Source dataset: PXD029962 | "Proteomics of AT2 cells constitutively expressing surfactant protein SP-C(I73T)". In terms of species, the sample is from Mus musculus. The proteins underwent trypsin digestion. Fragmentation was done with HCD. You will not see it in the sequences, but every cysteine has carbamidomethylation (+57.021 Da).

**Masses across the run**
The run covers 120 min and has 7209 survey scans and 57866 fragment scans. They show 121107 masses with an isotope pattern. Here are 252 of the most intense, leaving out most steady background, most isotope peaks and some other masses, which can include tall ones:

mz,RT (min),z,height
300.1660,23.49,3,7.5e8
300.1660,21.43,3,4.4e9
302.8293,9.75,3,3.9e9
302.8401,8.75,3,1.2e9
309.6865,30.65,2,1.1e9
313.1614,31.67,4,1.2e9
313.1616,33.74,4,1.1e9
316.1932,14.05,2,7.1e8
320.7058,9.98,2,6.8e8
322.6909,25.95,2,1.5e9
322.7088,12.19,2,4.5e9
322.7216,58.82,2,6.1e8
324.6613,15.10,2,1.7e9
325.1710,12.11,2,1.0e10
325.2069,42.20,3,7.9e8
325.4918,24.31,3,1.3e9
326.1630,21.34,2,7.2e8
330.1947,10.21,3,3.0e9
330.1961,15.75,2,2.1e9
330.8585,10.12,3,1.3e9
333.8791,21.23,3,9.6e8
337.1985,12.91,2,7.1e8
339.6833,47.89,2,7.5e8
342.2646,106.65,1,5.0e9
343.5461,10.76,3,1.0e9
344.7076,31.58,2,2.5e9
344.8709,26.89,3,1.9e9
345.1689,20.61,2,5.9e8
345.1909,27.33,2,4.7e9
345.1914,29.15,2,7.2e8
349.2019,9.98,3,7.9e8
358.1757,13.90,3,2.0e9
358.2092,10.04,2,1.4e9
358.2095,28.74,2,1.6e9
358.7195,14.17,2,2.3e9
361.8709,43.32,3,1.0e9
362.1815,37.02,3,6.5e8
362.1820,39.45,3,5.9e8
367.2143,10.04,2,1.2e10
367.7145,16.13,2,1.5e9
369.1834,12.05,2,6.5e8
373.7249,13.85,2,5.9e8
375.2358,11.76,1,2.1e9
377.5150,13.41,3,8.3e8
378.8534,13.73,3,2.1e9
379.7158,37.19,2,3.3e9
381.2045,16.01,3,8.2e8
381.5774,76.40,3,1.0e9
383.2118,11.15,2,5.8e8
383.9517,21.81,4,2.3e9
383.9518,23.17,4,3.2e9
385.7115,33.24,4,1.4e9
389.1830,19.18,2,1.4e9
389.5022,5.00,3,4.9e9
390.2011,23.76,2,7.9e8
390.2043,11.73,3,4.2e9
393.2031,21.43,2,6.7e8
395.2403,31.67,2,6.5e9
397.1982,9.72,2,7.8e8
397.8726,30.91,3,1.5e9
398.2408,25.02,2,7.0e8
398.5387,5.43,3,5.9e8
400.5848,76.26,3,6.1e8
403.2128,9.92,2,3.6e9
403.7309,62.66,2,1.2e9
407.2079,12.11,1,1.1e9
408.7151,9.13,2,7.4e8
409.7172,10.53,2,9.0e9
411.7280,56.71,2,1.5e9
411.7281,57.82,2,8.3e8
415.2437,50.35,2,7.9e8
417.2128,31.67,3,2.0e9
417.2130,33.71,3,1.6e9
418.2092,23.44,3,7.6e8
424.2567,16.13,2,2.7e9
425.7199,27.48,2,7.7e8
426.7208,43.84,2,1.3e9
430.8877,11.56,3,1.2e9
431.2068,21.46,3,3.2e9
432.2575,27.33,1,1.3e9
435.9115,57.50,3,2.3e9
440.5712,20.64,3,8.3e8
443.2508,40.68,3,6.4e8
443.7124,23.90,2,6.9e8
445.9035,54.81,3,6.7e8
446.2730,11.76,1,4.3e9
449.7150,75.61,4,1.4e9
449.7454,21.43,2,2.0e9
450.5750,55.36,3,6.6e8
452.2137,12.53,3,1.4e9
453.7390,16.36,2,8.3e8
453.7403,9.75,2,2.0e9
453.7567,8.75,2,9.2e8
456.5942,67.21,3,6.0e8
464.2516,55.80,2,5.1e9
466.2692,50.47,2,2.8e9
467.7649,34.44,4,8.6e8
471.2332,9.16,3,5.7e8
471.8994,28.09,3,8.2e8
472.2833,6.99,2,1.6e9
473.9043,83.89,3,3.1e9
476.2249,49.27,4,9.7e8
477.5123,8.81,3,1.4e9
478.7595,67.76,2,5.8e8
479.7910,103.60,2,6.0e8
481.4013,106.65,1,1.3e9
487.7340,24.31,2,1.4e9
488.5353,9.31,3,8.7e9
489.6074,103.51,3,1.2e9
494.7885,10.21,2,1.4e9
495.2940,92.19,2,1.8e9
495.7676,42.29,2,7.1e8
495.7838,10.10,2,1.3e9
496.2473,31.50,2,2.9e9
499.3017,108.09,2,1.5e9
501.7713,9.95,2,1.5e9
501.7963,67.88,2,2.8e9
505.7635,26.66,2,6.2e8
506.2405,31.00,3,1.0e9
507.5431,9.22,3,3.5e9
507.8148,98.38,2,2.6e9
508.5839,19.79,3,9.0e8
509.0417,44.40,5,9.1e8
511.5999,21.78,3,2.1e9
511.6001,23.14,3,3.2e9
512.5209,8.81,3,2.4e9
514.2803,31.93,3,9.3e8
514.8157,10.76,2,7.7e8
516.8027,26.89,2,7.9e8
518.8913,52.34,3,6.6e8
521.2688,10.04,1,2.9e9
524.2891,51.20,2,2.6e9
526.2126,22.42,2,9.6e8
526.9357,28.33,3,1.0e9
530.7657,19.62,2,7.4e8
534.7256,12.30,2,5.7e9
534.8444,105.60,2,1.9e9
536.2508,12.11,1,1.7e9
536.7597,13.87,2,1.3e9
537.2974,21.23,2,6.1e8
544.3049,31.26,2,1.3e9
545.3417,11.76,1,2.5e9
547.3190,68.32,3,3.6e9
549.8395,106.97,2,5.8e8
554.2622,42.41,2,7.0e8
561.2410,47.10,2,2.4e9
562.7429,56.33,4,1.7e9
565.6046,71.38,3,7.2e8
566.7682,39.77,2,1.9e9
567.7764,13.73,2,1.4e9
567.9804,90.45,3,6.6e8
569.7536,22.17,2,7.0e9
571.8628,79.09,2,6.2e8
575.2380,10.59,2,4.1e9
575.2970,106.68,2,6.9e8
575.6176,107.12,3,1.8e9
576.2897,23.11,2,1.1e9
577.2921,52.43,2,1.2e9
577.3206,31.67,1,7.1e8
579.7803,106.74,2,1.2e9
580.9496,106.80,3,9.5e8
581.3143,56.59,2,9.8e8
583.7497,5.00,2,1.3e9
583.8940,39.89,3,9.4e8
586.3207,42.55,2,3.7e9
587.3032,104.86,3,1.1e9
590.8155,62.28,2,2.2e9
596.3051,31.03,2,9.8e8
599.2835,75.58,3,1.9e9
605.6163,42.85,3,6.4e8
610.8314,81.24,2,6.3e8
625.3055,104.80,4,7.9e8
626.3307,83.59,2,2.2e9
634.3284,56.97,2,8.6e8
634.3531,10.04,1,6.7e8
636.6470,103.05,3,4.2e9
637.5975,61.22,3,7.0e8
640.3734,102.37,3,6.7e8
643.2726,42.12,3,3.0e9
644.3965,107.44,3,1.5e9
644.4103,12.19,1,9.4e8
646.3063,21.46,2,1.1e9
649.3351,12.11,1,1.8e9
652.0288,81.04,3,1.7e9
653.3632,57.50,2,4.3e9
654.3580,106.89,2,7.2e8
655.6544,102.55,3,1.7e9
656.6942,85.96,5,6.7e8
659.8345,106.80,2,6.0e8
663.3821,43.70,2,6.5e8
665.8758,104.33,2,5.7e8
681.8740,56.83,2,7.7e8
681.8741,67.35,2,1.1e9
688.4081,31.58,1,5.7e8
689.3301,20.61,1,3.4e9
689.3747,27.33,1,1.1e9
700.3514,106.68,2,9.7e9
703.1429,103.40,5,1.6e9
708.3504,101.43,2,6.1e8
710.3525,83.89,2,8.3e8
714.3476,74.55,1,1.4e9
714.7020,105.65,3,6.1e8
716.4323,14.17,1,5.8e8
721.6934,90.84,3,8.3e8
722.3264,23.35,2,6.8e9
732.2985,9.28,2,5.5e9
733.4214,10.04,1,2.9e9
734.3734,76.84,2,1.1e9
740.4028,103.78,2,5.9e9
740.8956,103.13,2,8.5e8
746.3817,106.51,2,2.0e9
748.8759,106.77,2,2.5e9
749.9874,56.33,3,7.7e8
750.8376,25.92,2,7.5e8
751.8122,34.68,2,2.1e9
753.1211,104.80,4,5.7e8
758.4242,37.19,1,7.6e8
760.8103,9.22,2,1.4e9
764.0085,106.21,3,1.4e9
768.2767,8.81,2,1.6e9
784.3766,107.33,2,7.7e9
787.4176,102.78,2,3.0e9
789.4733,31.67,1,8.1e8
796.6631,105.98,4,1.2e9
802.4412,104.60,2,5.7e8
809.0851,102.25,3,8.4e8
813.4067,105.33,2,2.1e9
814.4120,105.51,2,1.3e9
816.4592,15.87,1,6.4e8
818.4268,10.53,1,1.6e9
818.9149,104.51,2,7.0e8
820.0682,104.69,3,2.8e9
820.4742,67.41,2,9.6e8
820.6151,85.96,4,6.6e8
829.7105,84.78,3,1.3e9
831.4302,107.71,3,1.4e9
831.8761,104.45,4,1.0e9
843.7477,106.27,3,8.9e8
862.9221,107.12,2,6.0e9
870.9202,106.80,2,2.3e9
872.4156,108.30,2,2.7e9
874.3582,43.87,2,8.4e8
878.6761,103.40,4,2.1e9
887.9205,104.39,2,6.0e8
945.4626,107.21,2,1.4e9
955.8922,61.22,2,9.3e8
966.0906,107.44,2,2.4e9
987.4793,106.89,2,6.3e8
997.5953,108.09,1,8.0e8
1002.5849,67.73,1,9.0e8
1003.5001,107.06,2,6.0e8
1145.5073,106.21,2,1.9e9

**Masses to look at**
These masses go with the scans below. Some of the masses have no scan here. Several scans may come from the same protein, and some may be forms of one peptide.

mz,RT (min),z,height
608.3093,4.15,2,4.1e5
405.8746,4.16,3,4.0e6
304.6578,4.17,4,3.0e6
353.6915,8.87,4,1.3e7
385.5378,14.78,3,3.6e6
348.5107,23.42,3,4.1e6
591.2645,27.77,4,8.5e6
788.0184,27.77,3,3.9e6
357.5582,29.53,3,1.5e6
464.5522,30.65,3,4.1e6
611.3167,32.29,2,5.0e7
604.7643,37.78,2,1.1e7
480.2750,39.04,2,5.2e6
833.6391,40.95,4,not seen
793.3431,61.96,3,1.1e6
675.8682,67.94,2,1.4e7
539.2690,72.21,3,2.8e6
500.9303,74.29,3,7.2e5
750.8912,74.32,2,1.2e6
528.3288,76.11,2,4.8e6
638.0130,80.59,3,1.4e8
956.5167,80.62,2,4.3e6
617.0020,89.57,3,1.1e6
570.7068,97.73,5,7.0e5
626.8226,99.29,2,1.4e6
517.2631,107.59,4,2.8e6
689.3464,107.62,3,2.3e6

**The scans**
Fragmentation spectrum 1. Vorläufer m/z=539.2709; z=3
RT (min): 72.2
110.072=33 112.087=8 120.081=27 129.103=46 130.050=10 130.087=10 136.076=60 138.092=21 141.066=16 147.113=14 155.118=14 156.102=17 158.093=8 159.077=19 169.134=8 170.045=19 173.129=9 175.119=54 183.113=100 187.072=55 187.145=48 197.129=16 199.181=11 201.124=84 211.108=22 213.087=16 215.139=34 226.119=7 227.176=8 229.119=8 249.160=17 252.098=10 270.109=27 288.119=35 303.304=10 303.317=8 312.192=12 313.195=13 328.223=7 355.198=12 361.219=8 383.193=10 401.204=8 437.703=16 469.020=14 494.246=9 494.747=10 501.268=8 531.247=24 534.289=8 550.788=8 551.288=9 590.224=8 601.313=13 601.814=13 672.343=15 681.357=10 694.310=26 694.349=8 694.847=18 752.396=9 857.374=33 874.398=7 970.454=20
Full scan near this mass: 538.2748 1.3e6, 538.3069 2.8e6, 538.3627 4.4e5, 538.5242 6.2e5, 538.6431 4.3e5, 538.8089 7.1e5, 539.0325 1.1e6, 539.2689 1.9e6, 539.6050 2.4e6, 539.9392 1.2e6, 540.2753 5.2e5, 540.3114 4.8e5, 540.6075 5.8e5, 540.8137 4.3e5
Matched peaks: 175.119 = y1 +R, 874.398 = y6, 437.703 = y6²⁺, 494.246 = y7²⁺ +L, 550.788 = y8²⁺ +L, 601.313 = y9²⁺ +T, 694.349 = y11²⁺ +GE, 229.119 = b2 +EV, 158.093 = y1-NH3, 531.247 = y4-NH3, 694.310 = y5-NH3, 857.374 = y6-NH3, 970.454 = y7-NH3, 211.108 = b2-H2O, 201.124 = a2, 270.109 = internal-GET-H2O, 288.119 = internal-GET, 328.223 = internal-TLL, 401.204 = internal-GETL, 112.087 = immonium R-NH3, 136.076 = immonium Y, 494.747 = y7²⁺+i, 551.288 = y8²⁺+i, 601.814 = y9²⁺+i
Best match: EVGETLLYYGCRR
Confidence in the match: secure, 99%
Protein: NADPH--cytochrome P450 reductase (Por, P37040)

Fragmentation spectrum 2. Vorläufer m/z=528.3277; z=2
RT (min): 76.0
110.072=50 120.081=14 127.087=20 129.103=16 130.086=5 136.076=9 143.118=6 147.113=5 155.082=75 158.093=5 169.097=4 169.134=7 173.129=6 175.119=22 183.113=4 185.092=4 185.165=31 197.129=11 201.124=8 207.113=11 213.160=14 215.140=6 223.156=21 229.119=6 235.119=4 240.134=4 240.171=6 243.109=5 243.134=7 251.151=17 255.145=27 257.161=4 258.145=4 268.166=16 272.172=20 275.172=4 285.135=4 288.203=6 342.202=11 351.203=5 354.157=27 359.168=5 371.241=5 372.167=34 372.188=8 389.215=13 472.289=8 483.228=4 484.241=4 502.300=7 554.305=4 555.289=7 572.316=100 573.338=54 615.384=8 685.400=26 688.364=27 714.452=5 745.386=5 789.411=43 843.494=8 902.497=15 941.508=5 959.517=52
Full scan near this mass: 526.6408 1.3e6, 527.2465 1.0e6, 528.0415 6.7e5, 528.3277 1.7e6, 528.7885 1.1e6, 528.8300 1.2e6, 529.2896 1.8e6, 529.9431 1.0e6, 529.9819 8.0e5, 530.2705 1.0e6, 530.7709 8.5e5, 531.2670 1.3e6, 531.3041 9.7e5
Matched peaks: 147.113 = y1 +K, 275.172 = y2 +Q, 389.215 = y3 +N, 502.300 = y4 +L, 615.384 = y5 +L, 714.452 = y6 +V, 843.494 = y7 +E, 213.160 = b2 +VL, 342.202 = b3 +E, 129.103 = y1-H2O, 130.086 = y1-NH3, 257.161 = y2-H2O, 258.145 = y2-NH3, 372.188 = y3-NH3, 185.165 = a2
Best match: VLEVLLNQK
Confidence in the match: probable, 90%
Protein: Sushi domain-containing protein 2 (Susd2, Q9DBX3)

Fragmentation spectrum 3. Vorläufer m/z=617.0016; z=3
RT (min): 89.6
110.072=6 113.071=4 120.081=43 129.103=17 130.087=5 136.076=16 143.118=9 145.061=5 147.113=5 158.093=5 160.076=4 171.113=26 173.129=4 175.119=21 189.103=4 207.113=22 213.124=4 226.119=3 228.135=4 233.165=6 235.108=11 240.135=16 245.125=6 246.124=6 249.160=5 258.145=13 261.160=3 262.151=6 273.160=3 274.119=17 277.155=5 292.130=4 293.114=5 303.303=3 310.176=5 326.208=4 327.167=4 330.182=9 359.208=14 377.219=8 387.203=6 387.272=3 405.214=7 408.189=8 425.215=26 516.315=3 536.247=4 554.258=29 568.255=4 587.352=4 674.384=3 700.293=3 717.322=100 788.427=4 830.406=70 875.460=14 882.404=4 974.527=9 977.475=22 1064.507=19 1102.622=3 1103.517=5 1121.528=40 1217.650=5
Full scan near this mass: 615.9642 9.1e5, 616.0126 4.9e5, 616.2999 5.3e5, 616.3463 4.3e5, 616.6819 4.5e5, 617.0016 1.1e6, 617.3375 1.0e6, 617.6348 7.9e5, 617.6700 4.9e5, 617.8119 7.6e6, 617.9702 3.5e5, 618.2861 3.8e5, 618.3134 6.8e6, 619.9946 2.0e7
Matched peaks: 175.119 = y1 +R, 387.272 = y3 +VI, 516.315 = y4 +E, 587.352 = y5 +A, 674.384 = y6 +S, 788.427 = y7 +N, 1102.622 = y10 +KVS, 1217.650 = y11 +D, 171.113 = b2 +LG, 258.145 = b3 +S, 405.214 = b4 +F, 875.460 = b8, 974.527 = b9 +V, 158.093 = y1-NH3, 240.135 = b3-H2O, 387.203 = b4-H2O, 143.118 = a2, 377.219 = a4, 274.119 = internal-GSF-H2O, 292.130 = internal-GSF, 120.081 = immonium F
Best match: LGSFNLDKVSNSAEVIR
Confidence in the match: secure, 99%
Protein: DNA repair protein XRCC4 (Xrcc4, Q924T3)

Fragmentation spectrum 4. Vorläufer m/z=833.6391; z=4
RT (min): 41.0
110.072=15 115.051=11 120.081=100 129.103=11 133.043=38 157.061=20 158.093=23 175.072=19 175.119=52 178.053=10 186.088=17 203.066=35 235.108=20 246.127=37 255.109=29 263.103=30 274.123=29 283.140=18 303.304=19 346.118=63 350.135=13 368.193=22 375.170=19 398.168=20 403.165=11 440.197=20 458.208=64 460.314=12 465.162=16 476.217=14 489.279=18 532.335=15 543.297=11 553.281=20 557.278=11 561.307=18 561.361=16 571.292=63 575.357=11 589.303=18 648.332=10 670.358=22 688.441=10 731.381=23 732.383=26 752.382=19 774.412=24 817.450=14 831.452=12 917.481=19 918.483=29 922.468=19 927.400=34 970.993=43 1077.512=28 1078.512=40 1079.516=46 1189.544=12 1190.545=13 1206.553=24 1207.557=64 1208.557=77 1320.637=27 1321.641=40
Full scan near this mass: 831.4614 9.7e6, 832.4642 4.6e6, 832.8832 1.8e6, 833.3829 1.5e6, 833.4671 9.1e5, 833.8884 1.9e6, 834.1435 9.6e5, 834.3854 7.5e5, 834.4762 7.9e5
Matched peaks: 175.119 = y1 +R, 774.412 = y7, 752.382 = y14²⁺, 922.468 = y17²⁺ +PKD, 970.993 = y18²⁺ +P, 203.066 = b2 +SD, 350.135 = b3 +F, 465.162 = b4 +D, 158.093 = y1-NH3, 175.072 = a2, 283.140 = internal-PGQ, 398.168 = internal-DPGQ, 110.072 = immonium H, 120.081 = immonium F
Best match: SDFDPGQDTYQHPPKDSSGQRVDVSPTSQR
Confidence in the match: probable, 90%
Protein: Aconitate hydratase, mitochondrial (Aco2, Q99KI0)

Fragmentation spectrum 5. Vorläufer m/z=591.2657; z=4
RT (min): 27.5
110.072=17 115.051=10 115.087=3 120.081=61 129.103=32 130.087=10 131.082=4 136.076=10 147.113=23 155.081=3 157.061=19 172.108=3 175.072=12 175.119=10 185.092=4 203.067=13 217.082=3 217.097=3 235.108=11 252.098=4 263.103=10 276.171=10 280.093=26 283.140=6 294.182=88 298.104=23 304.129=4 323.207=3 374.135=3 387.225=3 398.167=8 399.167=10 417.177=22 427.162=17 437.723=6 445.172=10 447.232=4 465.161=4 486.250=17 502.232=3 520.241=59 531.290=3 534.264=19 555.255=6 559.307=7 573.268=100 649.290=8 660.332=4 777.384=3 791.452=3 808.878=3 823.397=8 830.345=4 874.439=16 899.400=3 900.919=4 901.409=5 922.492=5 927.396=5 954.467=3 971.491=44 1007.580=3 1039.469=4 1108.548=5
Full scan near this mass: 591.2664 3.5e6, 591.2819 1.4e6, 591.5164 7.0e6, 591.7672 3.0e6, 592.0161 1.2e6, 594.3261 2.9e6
Relative to scan 4, the neutral mass is about 969.49 Da lighter. The peaks in common include that scan's b2, b4 and y1. Moved by the same mass, divided by the ion's charge: that scan's y17²⁺ to 437.723 (y8²⁺ here), y18²⁺ to 486.250 (y9²⁺ here).
Matched peaks: 175.119 = y1 +R, 447.232 = y4 +SGQ, 534.264 = y5 +S, 649.290 = y6 +D, 777.384 = y7 +K, 874.439 = y8 +P, 437.723 = y8²⁺, 971.491 = y9 +P, 486.250 = y9²⁺, 1108.548 = y10 +H, 900.919 = y16²⁺, 203.067 = b2 +SD, 465.161 = b4 +FD, 954.467 = y9-NH3, 175.072 = a2, 283.140 = internal-PGQ, 323.207 = internal-PPK, 398.167 = internal-DPGQ, 417.177 = internal-FDPG, 110.072 = immonium H, 120.081 = immonium F, 136.076 = immonium Y
Best match: SDFDPGQDTYQHPPKDSSGQR
Confidence in the match: secure, 99%
Protein: Aconitate hydratase, mitochondrial (Aco2, Q99KI0)

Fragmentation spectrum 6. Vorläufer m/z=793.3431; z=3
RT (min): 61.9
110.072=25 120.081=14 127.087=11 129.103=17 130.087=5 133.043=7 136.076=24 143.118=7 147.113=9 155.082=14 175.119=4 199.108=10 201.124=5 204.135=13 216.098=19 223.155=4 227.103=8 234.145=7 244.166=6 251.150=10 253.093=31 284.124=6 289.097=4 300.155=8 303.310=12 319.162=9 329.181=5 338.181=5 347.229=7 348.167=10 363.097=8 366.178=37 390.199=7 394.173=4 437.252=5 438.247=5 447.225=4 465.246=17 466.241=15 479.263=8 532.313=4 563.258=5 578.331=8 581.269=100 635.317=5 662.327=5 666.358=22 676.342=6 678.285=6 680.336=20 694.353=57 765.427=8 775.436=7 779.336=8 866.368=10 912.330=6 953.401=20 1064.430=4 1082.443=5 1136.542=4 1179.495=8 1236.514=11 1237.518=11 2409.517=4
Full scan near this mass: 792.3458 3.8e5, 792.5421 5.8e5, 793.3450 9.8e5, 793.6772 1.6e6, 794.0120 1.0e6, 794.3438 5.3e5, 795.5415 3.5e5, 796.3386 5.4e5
Matched peaks: 147.113 = y1 +K, 204.135 = y2 +G, 319.162 = y3 +D, 390.199 = y4 +A, 678.285 = y6 +CQ, 779.336 = y7 +T, 866.368 = y8 +S, 953.401 = y9 +S, 1082.443 = y10 +E, 1179.495 = y11 +P, 1236.514 = y12 +G, 129.103 = y1-H2O, 130.087 = y1-NH3, 1064.430 = y10-H2O, 912.330 = b8-H2O, 284.124 = internal-GPE, 120.081 = immonium F, 133.043 = immonium C(cam), 136.076 = immonium Y, 1237.518 = y12+i
Best match: FSCNNGYSLVGPESSTCQADGK
Confidence in the match: secure, 99%
Protein: Sushi domain-containing protein 2 (Susd2, Q9DBX3)

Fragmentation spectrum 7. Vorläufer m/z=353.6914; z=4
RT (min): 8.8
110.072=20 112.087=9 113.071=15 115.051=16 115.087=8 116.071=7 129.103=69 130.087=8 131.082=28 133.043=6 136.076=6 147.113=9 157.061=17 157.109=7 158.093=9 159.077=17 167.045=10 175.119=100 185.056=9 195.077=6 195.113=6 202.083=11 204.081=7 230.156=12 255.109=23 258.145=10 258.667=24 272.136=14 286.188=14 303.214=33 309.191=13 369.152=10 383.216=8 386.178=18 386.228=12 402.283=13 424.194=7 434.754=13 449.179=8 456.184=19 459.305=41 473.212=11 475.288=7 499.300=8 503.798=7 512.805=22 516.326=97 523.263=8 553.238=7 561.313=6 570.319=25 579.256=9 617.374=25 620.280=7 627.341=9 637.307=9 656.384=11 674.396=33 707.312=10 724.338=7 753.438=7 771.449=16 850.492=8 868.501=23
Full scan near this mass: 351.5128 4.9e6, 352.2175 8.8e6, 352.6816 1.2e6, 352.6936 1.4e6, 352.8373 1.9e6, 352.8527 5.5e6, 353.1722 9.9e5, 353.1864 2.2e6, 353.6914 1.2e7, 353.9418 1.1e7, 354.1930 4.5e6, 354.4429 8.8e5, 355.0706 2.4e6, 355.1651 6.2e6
Matched peaks: 175.119 = y1 +R, 303.214 = y2 +K, 402.283 = y3 +V, 459.305 = y4 +G, 230.156 = y4²⁺, 516.326 = y5 +G, 258.667 = y5²⁺, 617.374 = y6 +T, 309.191 = y6²⁺, 674.396 = y7 +G, 771.449 = y8 +P, 386.228 = y8²⁺, 868.501 = y9 +P, 434.754 = y9²⁺, 512.805 = y10²⁺ +R, 570.319 = y11²⁺ +D, 627.341 = y12²⁺ +N, 159.077 = b2 +AS, 157.109 = y1-H2O, 158.093 = y1-NH3, 286.188 = y2-NH3, 499.300 = y5-NH3, 656.384 = y7-H2O, 753.438 = y8-H2O, 850.492 = y9-H2O, 503.798 = y10-H2O²⁺, 561.313 = y11-H2O²⁺, 255.109 = b3-H2O, 131.082 = a2, 115.051 = internal-GG, 195.113 = internal-PP, 202.083 = internal-SN, 272.136 = internal-DR, 386.178 = internal-NDR, 473.212 = internal-SNDR, 112.087 = immonium R-NH3
Best match: ASNDRPPGTGGVKR
Confidence in the match: secure, 99%
Protein: Adenylosuccinate synthetase isozyme 1 (Adss1, P28650)

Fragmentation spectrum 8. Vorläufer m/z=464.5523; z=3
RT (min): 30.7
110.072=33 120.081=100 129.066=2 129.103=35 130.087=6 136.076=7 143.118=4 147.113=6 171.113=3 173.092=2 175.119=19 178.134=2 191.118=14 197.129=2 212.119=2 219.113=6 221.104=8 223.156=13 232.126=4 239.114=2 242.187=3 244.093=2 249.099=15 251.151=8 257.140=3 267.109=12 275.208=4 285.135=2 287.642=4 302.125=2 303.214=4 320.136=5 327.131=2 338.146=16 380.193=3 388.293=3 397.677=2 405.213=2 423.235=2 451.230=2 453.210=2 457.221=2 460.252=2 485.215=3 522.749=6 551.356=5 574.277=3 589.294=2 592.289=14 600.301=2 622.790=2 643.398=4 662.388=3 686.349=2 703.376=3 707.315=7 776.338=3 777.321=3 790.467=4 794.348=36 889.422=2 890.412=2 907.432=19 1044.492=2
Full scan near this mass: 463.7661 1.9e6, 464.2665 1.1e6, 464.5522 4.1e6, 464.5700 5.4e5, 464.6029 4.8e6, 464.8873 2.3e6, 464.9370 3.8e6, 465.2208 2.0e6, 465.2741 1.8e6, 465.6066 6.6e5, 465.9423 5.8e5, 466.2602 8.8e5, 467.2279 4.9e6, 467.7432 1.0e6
Matched peaks: 147.113 = y1 +K, 707.315 = y6, 794.348 = y7 +S, 397.677 = y7²⁺, 129.103 = y1-H2O, 130.087 = y1-NH3, 776.338 = y7-H2O, 777.321 = y7-NH3, 239.114 = b2-H2O, 453.210 = b4-NH3
Best match: QQNVQSTSQDEK
Confidence in the match: probable, 90%
Protein: WASH complex subunit 4 (Washc4, Q3UMB9)

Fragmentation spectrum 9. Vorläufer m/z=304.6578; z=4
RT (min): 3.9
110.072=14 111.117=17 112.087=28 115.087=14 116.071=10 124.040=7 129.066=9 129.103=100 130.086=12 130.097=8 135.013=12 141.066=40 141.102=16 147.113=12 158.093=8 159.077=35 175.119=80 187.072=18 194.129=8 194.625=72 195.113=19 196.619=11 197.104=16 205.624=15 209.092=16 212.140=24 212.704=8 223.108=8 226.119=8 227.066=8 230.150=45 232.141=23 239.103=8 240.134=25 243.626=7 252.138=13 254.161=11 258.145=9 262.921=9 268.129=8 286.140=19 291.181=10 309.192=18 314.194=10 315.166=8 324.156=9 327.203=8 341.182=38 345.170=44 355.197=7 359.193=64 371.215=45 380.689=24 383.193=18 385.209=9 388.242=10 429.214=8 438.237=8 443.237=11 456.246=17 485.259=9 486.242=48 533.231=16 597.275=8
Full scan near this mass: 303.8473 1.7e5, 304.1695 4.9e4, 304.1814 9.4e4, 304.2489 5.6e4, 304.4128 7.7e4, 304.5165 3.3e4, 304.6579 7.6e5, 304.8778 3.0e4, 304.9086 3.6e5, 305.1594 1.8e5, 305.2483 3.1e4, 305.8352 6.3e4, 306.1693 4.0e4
Matched peaks: 175.119 = y1 +R, 388.242 = y3 +GR, 194.625 = y3²⁺, 130.086 = y3³⁺, 252.138 = y4²⁺ +N(deam), 345.170 = y6²⁺ +GE, 380.689 = y7²⁺ +A, 429.214 = y8²⁺ +P, 230.150 = b2 +TK, 359.193 = b3 +E, 456.246 = b4 +P, 158.093 = y1-NH3, 314.194 = y2-NH3, 371.215 = y3-NH3, 485.259 = y4-H2O, 486.242 = y4-NH3, 243.626 = y4-NH3²⁺, 212.140 = b2-H2O, 341.182 = b3-H2O, 438.237 = b4-H2O, 129.066 = internal-AG, 159.077 = internal-GE-CO, 187.072 = internal-GE, 226.119 = internal-PAG, 240.134 = internal-KE-H2O, 258.145 = internal-KE, 355.197 = internal-KEP, 112.087 = immonium R-NH3
Best match: TKEPAGEN(deam)GRR
Confidence in the match: secure, 98%
Protein: NADPH--cytochrome P450 reductase (Por, P37040)

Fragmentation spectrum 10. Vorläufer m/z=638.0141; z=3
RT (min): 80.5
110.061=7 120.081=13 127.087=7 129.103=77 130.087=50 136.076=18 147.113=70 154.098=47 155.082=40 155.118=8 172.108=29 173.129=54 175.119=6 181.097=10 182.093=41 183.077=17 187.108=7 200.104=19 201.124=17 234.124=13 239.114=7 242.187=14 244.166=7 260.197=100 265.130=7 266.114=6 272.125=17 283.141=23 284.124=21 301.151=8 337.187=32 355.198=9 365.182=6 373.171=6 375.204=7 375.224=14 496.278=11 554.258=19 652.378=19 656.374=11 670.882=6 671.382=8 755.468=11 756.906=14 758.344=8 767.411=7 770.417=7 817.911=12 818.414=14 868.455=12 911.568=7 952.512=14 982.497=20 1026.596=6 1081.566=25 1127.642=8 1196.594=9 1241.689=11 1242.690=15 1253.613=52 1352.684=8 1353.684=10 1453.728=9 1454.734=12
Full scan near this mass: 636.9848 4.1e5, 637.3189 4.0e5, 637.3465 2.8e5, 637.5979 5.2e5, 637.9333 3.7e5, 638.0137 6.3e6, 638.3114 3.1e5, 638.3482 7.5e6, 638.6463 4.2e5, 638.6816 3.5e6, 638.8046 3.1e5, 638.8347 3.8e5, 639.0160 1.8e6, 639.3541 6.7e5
Matched peaks: 147.113 = y1 +K, 260.197 = y2 +L, 375.224 = y3 +D, 755.468 = y7, 911.568 = y8 +R, 1026.596 = y9 +D, 1127.642 = y10 +T, 1241.689 = y11 +N, 670.882 = y12²⁺ +V, 756.906 = y14²⁺ +GD, 200.104 = b2 +QA, 301.151 = b3 +T, 129.103 = y1-H2O, 130.087 = y1-NH3, 242.187 = y2-H2O, 182.093 = b2-H2O, 183.077 = b2-NH3, 283.141 = b3-H2O, 284.124 = b3-NH3, 554.258 = b6-H2O, 817.911 = b16-H2O²⁺, 172.108 = a2, 127.087 = internal-PG-CO, 155.082 = internal-PG, 173.129 = internal-TV-CO, 201.124 = internal-TV, 272.125 = internal-VGD, 373.171 = internal-TVGD, 496.278 = internal-PGLLD, 671.382 = y12²⁺+i, 818.414 = b16-H2O²⁺+i, 1242.690 = y11+i
Best match: QATVGDVNTDRPGLLDLK
Confidence in the match: secure, 99%
Protein: Acyl-CoA-binding protein (Dbi, P31786)

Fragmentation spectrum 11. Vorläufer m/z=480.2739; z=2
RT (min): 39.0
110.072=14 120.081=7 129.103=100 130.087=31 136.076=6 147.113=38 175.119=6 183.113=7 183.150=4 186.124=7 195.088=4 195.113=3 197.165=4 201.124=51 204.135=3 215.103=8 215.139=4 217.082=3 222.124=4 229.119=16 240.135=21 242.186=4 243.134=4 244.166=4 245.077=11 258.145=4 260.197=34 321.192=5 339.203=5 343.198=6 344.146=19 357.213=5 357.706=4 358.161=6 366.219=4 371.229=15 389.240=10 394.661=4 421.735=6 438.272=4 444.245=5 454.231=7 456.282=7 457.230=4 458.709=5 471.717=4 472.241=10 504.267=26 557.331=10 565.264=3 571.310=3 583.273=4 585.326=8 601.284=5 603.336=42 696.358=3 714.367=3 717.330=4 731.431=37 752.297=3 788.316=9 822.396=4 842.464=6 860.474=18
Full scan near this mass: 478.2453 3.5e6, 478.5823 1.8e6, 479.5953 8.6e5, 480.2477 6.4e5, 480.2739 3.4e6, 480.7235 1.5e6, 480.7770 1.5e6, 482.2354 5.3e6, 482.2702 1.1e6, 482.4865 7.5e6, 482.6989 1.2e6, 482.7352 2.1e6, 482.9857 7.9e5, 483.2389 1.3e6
Matched peaks: 147.113 = y1 +K, 260.197 = y2 +L, 389.240 = y3 +E, 504.267 = y4 +D, 603.336 = y5 +V, 731.431 = y6 +K, 366.219 = y6²⁺, 860.474 = y7 +E, 229.119 = b2 +VE, 357.213 = b3 +K, 456.282 = b4 +V, 571.310 = b5 +D, 129.103 = y1-H2O, 130.087 = y1-NH3, 242.186 = y2-H2O, 371.229 = y3-H2O, 585.326 = y5-H2O, 357.706 = y6-NH3²⁺, 842.464 = y7-H2O, 421.735 = y7-H2O²⁺, 339.203 = b3-H2O, 438.272 = b4-H2O, 201.124 = a2, 215.103 = internal-VD, 215.139 = internal-EL-CO, 217.082 = internal-DE-CO, 240.135 = internal-EK-H2O, 243.134 = internal-EL, 245.077 = internal-DE, 258.145 = internal-EK, 343.198 = internal-KVD, 344.146 = internal-VDE, 358.161 = internal-DEL, 457.230 = internal-VDEL, 472.241 = internal-EKVD
Best match: VEKVDELK
Confidence in the match: secure, 99%
Protein: Acyl-CoA-binding protein (Dbi, P31786)

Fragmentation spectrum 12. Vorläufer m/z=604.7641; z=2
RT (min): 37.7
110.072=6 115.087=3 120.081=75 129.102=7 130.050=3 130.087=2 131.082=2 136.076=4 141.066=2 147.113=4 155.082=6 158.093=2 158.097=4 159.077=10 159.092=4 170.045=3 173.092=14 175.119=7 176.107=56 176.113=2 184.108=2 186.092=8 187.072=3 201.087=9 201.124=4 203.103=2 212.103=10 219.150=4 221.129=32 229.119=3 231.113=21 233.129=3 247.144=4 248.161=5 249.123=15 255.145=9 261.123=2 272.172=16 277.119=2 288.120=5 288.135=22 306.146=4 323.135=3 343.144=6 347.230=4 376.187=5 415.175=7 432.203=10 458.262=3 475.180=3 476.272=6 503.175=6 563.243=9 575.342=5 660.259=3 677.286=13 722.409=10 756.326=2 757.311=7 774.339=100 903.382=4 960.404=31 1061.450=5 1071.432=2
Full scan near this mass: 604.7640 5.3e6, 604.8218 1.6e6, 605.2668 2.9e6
Matched peaks: 175.119 = y1 +R, 272.172 = y2 +P, 432.203 = y3 +C, 563.243 = y4 +M, 677.286 = y5 +N, 774.339 = y6 +P, 903.382 = y7 +E, 960.404 = y8 +G, 1061.450 = y9 +T, 249.123 = b2 +FT, 306.146 = b3 +G, 158.093 = y1-NH3, 255.145 = y2-NH3, 415.175 = y3-NH3, 660.259 = y5-NH3, 757.311 = y6-NH3, 231.113 = b2-H2O, 288.135 = b3-H2O, 221.129 = a2, 131.082 = internal-TG-CO, 141.066 = internal-TG-H2O, 159.077 = internal-TG, 184.108 = internal-PN-CO, 187.072 = internal-GE, 212.103 = internal-PN, 288.120 = internal-TGE, 343.144 = internal-PNM, 503.175 = internal-PNMC, 120.081 = immonium F
Best match: FTGEPNMCPR
Confidence in the match: secure, 99%
Protein: Cysteine-rich protein 2 (Crip2, Q9DCT8)

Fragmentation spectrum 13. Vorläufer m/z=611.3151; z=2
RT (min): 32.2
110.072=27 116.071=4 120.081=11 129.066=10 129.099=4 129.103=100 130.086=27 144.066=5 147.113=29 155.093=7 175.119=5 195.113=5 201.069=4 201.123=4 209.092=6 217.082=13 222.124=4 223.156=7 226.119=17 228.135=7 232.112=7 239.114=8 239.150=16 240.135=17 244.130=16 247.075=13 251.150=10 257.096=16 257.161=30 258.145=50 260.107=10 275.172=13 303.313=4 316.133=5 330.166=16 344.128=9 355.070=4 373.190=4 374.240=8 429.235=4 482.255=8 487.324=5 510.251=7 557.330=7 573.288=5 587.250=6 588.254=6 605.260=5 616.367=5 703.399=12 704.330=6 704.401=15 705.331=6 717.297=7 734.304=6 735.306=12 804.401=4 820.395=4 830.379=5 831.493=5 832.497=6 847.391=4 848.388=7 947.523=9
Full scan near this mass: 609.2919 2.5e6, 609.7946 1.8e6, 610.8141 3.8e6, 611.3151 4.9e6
Matched peaks: 147.113 = y1 +K, 275.172 = y2 +Q, 374.240 = y3 +V, 487.324 = y4 +L, 616.367 = y5 +E, 703.399 = y6 +S, 831.493 = y7 +K, 848.388 = b7, 129.103 = y1-H2O, 130.086 = y1-NH3, 257.161 = y2-H2O, 258.145 = y2-NH3, 830.379 = b7-H2O, 330.166 = internal-SEL, 429.235 = internal-SELV
Best match: (carb)-TMDKSELVQK
Confidence in the match: probable, 90%
Protein: 14-3-3 protein beta/alpha (Ywhab, Q9CQV8)

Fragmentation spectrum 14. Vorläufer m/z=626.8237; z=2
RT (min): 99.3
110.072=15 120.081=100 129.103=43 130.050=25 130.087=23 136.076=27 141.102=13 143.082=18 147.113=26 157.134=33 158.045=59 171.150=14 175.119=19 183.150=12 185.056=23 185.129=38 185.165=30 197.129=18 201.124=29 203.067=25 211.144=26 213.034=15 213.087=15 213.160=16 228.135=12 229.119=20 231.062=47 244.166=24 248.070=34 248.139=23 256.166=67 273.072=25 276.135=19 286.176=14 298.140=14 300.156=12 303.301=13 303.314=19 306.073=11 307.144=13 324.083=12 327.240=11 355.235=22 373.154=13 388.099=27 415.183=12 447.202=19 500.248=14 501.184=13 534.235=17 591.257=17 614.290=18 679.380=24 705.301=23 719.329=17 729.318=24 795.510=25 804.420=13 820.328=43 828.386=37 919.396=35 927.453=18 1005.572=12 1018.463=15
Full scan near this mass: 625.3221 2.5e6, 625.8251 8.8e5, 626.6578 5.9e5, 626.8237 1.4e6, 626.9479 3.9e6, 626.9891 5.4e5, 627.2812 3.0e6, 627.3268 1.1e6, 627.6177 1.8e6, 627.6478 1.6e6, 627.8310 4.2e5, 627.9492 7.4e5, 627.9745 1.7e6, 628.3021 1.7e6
Matched peaks: 147.113 = y1 +K, 679.380 = y6, 1005.572 = y9 +LNV, 248.070 = b2 +SC, 129.103 = y1-H2O, 130.087 = y1-NH3, 201.124 = y2-NH3, 1018.463 = b9-NH3, 120.081 = immonium F
Best match: SCLNVFSNLAK
Confidence in the match: probable, 90%
Protein: Intermembrane lipid transfer protein VPS13C (Vps13c, Q8BX70)

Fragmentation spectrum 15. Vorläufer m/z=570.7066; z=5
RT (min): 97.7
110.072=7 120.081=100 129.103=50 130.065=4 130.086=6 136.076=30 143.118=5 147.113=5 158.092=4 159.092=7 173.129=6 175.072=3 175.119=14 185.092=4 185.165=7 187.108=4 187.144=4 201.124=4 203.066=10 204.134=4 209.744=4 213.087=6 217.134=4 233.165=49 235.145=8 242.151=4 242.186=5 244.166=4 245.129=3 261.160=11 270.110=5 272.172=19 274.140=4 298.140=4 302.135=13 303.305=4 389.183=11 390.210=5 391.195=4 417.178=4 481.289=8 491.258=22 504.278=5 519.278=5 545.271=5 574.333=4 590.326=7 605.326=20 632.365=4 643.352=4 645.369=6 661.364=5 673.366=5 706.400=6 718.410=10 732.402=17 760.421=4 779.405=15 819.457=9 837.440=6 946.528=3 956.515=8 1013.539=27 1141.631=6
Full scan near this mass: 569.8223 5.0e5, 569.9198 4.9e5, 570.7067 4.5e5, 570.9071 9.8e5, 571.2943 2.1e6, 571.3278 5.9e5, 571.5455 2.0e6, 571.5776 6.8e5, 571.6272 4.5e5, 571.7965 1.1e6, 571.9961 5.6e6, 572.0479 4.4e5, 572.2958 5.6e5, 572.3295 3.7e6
Matched peaks: 175.119 = y1 +R, 390.210 = y3 +TN, 491.258 = y4 +T, 590.326 = y5 +V, 661.364 = y6 +A, 732.402 = y7 +A, 242.186 = b2 +LK, 158.092 = y1-NH3, 643.352 = y6-H2O, 242.151 = internal-AAV, 120.081 = immonium F, 136.076 = immonium Y
Best match: LKSYENQKPPFDAKNPFLAAVTTNR
Confidence in the match: probable, 90%
Protein: NADPH--cytochrome P450 reductase (Por, P37040)
Apparently also in the isolation window: FLSDVYPDGFKGHTLTLSER, charge 4, m/z 571.29; its peaks: 261.160 = b2, 391.195 = y3, 504.278 = y4, 605.326 = y5, 718.410 = y6, 819.457 = y7, 956.515 = y8, 1013.539 = y9, 1141.631 = y10

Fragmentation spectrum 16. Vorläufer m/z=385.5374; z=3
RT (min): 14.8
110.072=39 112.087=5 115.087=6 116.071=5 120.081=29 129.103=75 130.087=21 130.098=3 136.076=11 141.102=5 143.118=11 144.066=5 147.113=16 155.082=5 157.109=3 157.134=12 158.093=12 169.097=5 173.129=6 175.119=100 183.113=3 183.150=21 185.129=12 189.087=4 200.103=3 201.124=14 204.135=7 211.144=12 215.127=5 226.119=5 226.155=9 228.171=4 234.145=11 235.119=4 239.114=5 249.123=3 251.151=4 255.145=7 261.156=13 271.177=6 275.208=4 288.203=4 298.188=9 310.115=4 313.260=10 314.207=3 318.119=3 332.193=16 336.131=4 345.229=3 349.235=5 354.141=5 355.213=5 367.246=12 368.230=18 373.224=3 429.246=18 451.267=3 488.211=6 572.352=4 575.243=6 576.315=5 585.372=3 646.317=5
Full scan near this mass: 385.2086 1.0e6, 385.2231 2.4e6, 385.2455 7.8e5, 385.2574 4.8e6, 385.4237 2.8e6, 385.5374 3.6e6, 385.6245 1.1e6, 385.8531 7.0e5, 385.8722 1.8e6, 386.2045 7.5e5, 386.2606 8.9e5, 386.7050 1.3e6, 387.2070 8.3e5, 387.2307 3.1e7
Matched peaks: 147.113 = y1 +K, 204.135 = y2 +G, 261.156 = y3 +G, 332.193 = y4 +A, 429.246 = y5 +P, 215.127 = y5²⁺, 576.315 = y6 +F, 354.141 = b3 +DTH, 129.103 = y1-H2O, 130.087 = y1-NH3, 336.131 = b3-H2O, 189.087 = a2, 226.119 = internal-PAG, 373.224 = internal-PKF, 110.072 = immonium H, 120.081 = immonium F
Best match: DTHPKFPAGGK
Confidence in the match: secure, 99%
Protein: NADH-cytochrome b5 reductase 3 (Cyb5r3, Q9DCN2)

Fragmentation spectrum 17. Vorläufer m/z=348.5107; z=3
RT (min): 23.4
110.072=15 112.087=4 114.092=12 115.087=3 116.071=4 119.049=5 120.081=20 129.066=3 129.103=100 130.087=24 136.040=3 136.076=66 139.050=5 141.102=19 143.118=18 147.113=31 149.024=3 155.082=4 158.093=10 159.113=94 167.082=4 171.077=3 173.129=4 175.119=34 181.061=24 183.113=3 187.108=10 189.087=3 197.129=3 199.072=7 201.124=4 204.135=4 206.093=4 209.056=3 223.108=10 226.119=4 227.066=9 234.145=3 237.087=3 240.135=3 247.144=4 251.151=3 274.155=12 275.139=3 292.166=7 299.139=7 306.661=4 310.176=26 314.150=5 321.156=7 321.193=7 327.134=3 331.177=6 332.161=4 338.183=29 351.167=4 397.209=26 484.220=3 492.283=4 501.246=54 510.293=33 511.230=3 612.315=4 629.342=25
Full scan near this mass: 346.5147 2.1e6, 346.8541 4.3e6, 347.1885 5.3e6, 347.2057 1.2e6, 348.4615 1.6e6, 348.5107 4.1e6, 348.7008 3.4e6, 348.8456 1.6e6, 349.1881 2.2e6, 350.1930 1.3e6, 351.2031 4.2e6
Matched peaks: 175.119 = y1 +R, 338.183 = y2 +Y, 501.246 = y3 +Y, 629.342 = y4 +K, 158.093 = y1-NH3, 321.156 = y2-NH3, 484.220 = y3-NH3, 612.315 = y4-NH3, 306.661 = y4-NH3²⁺, 227.066 = b2-H2O, 112.087 = immonium R-NH3, 136.076 = immonium Y
Best match: EDGLKYYR
Confidence in the match: secure, 99%
Protein: Pyruvate dehydrogenase E1 component subunit alpha, somatic form, mitochondrial (Pdha1, P35486)

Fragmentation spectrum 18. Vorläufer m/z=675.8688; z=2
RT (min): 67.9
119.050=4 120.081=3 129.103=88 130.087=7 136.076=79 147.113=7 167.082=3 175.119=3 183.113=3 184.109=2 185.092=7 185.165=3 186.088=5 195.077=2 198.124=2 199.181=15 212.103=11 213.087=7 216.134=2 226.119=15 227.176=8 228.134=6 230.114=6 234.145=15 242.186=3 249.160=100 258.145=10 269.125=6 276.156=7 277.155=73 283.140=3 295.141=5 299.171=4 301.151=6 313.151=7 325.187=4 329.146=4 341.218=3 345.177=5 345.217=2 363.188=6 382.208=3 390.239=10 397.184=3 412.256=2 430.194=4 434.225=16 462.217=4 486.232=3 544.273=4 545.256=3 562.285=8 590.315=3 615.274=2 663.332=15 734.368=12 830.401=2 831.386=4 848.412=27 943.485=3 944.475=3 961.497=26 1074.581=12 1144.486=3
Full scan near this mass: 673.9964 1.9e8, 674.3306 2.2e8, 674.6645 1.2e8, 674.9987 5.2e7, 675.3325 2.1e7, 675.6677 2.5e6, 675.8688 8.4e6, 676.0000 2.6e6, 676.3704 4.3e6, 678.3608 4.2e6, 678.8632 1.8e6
Matched peaks: 147.113 = y1 +K, 234.145 = y2 +S, 363.188 = y3 +E, 434.225 = y4 +A, 562.285 = y5 +Q, 663.332 = y6 +T, 734.368 = y7 +A, 848.412 = y8 +N, 961.497 = y9 +L, 1074.581 = y10 +I, 277.155 = b2 +YL, 390.239 = b3 +I, 129.103 = y1-H2O, 130.087 = y1-NH3, 216.134 = y2-H2O, 345.177 = y3-H2O, 544.273 = y5-H2O, 545.256 = y5-NH3, 830.401 = y8-H2O, 831.386 = y8-NH3, 943.485 = y9-H2O, 944.475 = y9-NH3, 249.160 = a2, 186.088 = internal-NA, 199.181 = internal-LI-CO, 212.103 = internal-TQ-H2O, 227.176 = internal-LI, 228.134 = internal-LN, 230.114 = internal-TQ, 283.140 = internal-ATQ-H2O, 299.171 = internal-LNA, 301.151 = internal-ATQ, 329.146 = internal-QAE, 341.218 = internal-ILN, 412.256 = internal-ILNA, 430.194 = internal-TQAE, 136.076 = immonium Y
Best match: YLILNATQAESK
Confidence in the match: secure, 99%
Protein: 14-3-3 protein beta/alpha (Ywhab, Q9CQV8)

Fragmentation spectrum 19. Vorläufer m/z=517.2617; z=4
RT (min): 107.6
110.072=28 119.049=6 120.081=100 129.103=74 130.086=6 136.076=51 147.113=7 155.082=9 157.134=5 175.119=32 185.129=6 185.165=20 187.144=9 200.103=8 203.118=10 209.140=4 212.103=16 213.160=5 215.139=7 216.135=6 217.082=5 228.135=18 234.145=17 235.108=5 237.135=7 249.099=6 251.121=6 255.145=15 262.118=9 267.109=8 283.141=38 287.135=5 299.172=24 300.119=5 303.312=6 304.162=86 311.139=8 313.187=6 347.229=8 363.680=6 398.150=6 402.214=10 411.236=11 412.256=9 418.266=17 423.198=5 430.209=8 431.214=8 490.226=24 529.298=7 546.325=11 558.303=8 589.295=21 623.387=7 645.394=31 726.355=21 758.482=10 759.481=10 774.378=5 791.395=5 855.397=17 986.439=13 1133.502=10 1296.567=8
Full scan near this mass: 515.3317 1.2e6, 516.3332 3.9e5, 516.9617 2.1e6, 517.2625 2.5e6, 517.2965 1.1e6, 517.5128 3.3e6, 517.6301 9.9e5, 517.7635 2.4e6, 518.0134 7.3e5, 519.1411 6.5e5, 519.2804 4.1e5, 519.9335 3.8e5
Matched peaks: 175.119 = y1 +R, 304.162 = y2 +E, 490.226 = y4 +AD, 589.295 = y5 +V, 726.355 = y6 +H, 363.680 = y6²⁺, 855.397 = y7 +E, 986.439 = y8 +M, 1133.502 = y9 +F, 1296.567 = y10 +Y, 213.160 = b2 +VL, 623.387 = b7, 287.135 = y2-NH3, 185.165 = a2, 155.082 = internal-PG, 209.140 = internal-HV-CO, 212.103 = internal-PGG, 237.135 = internal-HV, 249.099 = internal-EH-H2O, 267.109 = internal-EH, 283.141 = internal-PGGA, 311.139 = internal-FY, 398.150 = internal-MEH, 423.198 = internal-HVAD, 430.209 = internal-PGGAF, 110.072 = immonium H, 120.081 = immonium F, 136.076 = immonium Y
Best match: VLKPGGAFYFMEHVADER
Confidence in the match: secure, 99%
Protein: Methyltransferase like 7A1 (Tmt1a, Q8C6B0)

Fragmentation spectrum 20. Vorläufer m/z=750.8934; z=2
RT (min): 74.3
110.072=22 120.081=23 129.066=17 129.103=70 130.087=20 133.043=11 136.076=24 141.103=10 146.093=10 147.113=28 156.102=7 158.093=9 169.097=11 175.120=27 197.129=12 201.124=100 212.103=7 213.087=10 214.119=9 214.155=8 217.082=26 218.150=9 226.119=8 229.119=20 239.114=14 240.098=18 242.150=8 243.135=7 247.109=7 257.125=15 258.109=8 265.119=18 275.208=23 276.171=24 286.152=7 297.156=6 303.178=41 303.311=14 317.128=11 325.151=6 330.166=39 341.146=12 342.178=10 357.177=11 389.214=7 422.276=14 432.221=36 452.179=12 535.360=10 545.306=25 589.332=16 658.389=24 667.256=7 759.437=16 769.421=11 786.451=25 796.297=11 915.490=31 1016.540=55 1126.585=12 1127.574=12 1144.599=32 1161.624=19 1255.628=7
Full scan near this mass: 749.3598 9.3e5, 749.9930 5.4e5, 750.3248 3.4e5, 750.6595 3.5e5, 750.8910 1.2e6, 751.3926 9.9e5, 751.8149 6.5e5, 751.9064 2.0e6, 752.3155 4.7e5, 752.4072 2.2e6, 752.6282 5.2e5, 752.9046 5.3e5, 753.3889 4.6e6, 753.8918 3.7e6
Matched peaks: 175.120 = y1 +R, 303.178 = y2 +Q, 432.221 = y3 +E, 545.306 = y4 +I, 658.389 = y5 +L, 786.451 = y6 +Q, 915.490 = y7 +E, 1016.540 = y8 +T, 1144.599 = y9 +Q, 229.119 = b2 +DI, 357.177 = b3 +Q, 158.093 = y1-NH3, 286.152 = y2-NH3, 769.421 = y6-NH3, 1126.585 = y9-H2O, 1127.574 = y9-NH3, 1255.628 = y10-NH3, 201.124 = a2, 214.155 = internal-IQ-CO, 240.098 = internal-EQ-H2O, 242.150 = internal-IQ, 243.135 = internal-IE, 257.125 = internal-QQ, 258.109 = internal-EQ
Best match: DIQQTEQLIEQR
Confidence in the match: probable, 90%
Protein: Nesprin-1 (Syne1, Q6ZWR6)

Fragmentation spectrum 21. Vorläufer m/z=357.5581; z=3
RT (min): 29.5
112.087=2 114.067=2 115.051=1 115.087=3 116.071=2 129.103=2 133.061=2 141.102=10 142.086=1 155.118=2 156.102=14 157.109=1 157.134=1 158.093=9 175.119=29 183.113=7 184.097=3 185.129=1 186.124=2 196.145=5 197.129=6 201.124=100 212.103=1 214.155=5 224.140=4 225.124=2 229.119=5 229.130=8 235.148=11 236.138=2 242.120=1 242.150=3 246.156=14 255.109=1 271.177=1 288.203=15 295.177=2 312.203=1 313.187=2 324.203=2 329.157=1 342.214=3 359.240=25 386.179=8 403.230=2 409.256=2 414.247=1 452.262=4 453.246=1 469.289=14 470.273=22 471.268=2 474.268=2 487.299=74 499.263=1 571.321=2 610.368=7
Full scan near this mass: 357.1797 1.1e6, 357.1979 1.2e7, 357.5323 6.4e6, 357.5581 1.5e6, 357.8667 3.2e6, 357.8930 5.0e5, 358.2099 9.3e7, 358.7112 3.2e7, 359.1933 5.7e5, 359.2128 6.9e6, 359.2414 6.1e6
Matched peaks: 175.119 = y1 +R, 288.203 = y2 +L, 359.240 = y3 +A, 487.299 = y4 +Q, 201.124 = b2 +VT, 471.268 = b4 +NR, 236.138 = b4²⁺, 157.109 = y1-H2O, 158.093 = y1-NH3, 271.177 = y2-NH3, 342.214 = y3-NH3, 469.289 = y4-H2O, 470.273 = y4-NH3, 183.113 = b2-H2O, 157.134 = internal-AL-CO, 185.129 = internal-AL, 214.155 = internal-LQ-CO, 242.150 = internal-LQ, 313.187 = internal-LQA, 112.087 = immonium R-NH3
Best match: VTNRLQALR
Confidence in the match: probable, 90%
Protein: Spectrin beta chain, erythrocytic (Sptb, P15508)

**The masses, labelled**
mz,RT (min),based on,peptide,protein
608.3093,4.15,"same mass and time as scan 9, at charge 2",TKEPAGEN(deam)GRR,Por
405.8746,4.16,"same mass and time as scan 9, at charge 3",TKEPAGEN(deam)GRR,Por
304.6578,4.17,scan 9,TKEPAGEN(deam)GRR,Por
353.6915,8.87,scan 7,ASNDRPPGTGGVKR,Adss1
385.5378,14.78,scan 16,DTHPKFPAGGK,Cyb5r3
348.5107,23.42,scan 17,EDGLKYYR,Pdha1
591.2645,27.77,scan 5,SDFDPGQDTYQHPPKDSSGQR,Aco2
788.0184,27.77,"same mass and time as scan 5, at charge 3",SDFDPGQDTYQHPPKDSSGQR,Aco2
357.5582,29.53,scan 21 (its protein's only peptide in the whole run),VTNRLQALR,Sptb (rests on one peptide)
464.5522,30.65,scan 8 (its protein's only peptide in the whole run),QQNVQSTSQDEK,Washc4 (rests on one peptide)
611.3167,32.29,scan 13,(carb)-TMDKSELVQK,Ywhab
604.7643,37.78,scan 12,FTGEPNMCPR,Crip2
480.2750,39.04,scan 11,VEKVDELK,Dbi
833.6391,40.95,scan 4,SDFDPGQDTYQHPPKDSSGQRVDVSPTSQR,Aco2
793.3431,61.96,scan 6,FSCNNGYSLVGPESSTCQADGK,Susd2
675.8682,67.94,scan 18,YLILNATQAESK,Ywhab
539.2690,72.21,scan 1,EVGETLLYYGCRR,Por
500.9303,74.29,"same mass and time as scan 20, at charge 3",DIQQTEQLIEQR,Syne1
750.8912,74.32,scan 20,DIQQTEQLIEQR,Syne1
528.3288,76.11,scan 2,VLEVLLNQK,Susd2
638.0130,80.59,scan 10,QATVGDVNTDRPGLLDLK,Dbi
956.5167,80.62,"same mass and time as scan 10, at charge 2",QATVGDVNTDRPGLLDLK,Dbi
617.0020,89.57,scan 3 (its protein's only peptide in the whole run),LGSFNLDKVSNSAEVIR,Xrcc4 (rests on one peptide)
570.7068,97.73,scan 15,LKSYENQKPPFDAKNPFLAAVTTNR,Por
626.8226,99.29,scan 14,SCLNVFSNLAK,Vps13c
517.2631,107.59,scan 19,VLKPGGAFYFMEHVADER,Tmt1a
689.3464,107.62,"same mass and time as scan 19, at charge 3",VLKPGGAFYFMEHVADER,Tmt1a

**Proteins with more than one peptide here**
- Scans 1, 9 and 15: 3 peptides of NADPH--cytochrome P450 reductase (Por, P37040). These scans cover residues 266-290, 496-506 and 556-568 of its 678 residues.
- Scans 2 and 6: 2 peptides of Sushi domain-containing protein 2 (Susd2, Q9DBX3). These scans cover residues 523-531 and 746-767 of its 820 residues.
- Scans 4 and 5: 2 peptides of Aconitate hydratase, mitochondrial (Aco2, Q99KI0). These scans cover residues 535-564 of its 780 residues.
- Scans 10 and 11: 2 peptides of Acyl-CoA-binding protein (Dbi, P31786). These scans cover residues 34-51 and 75-82 of its 87 residues.
- Scans 13 and 18: 2 peptides of 14-3-3 protein beta/alpha (Ywhab, Q9CQV8). These scans cover residues 2-11 and 106-117 of its 246 residues.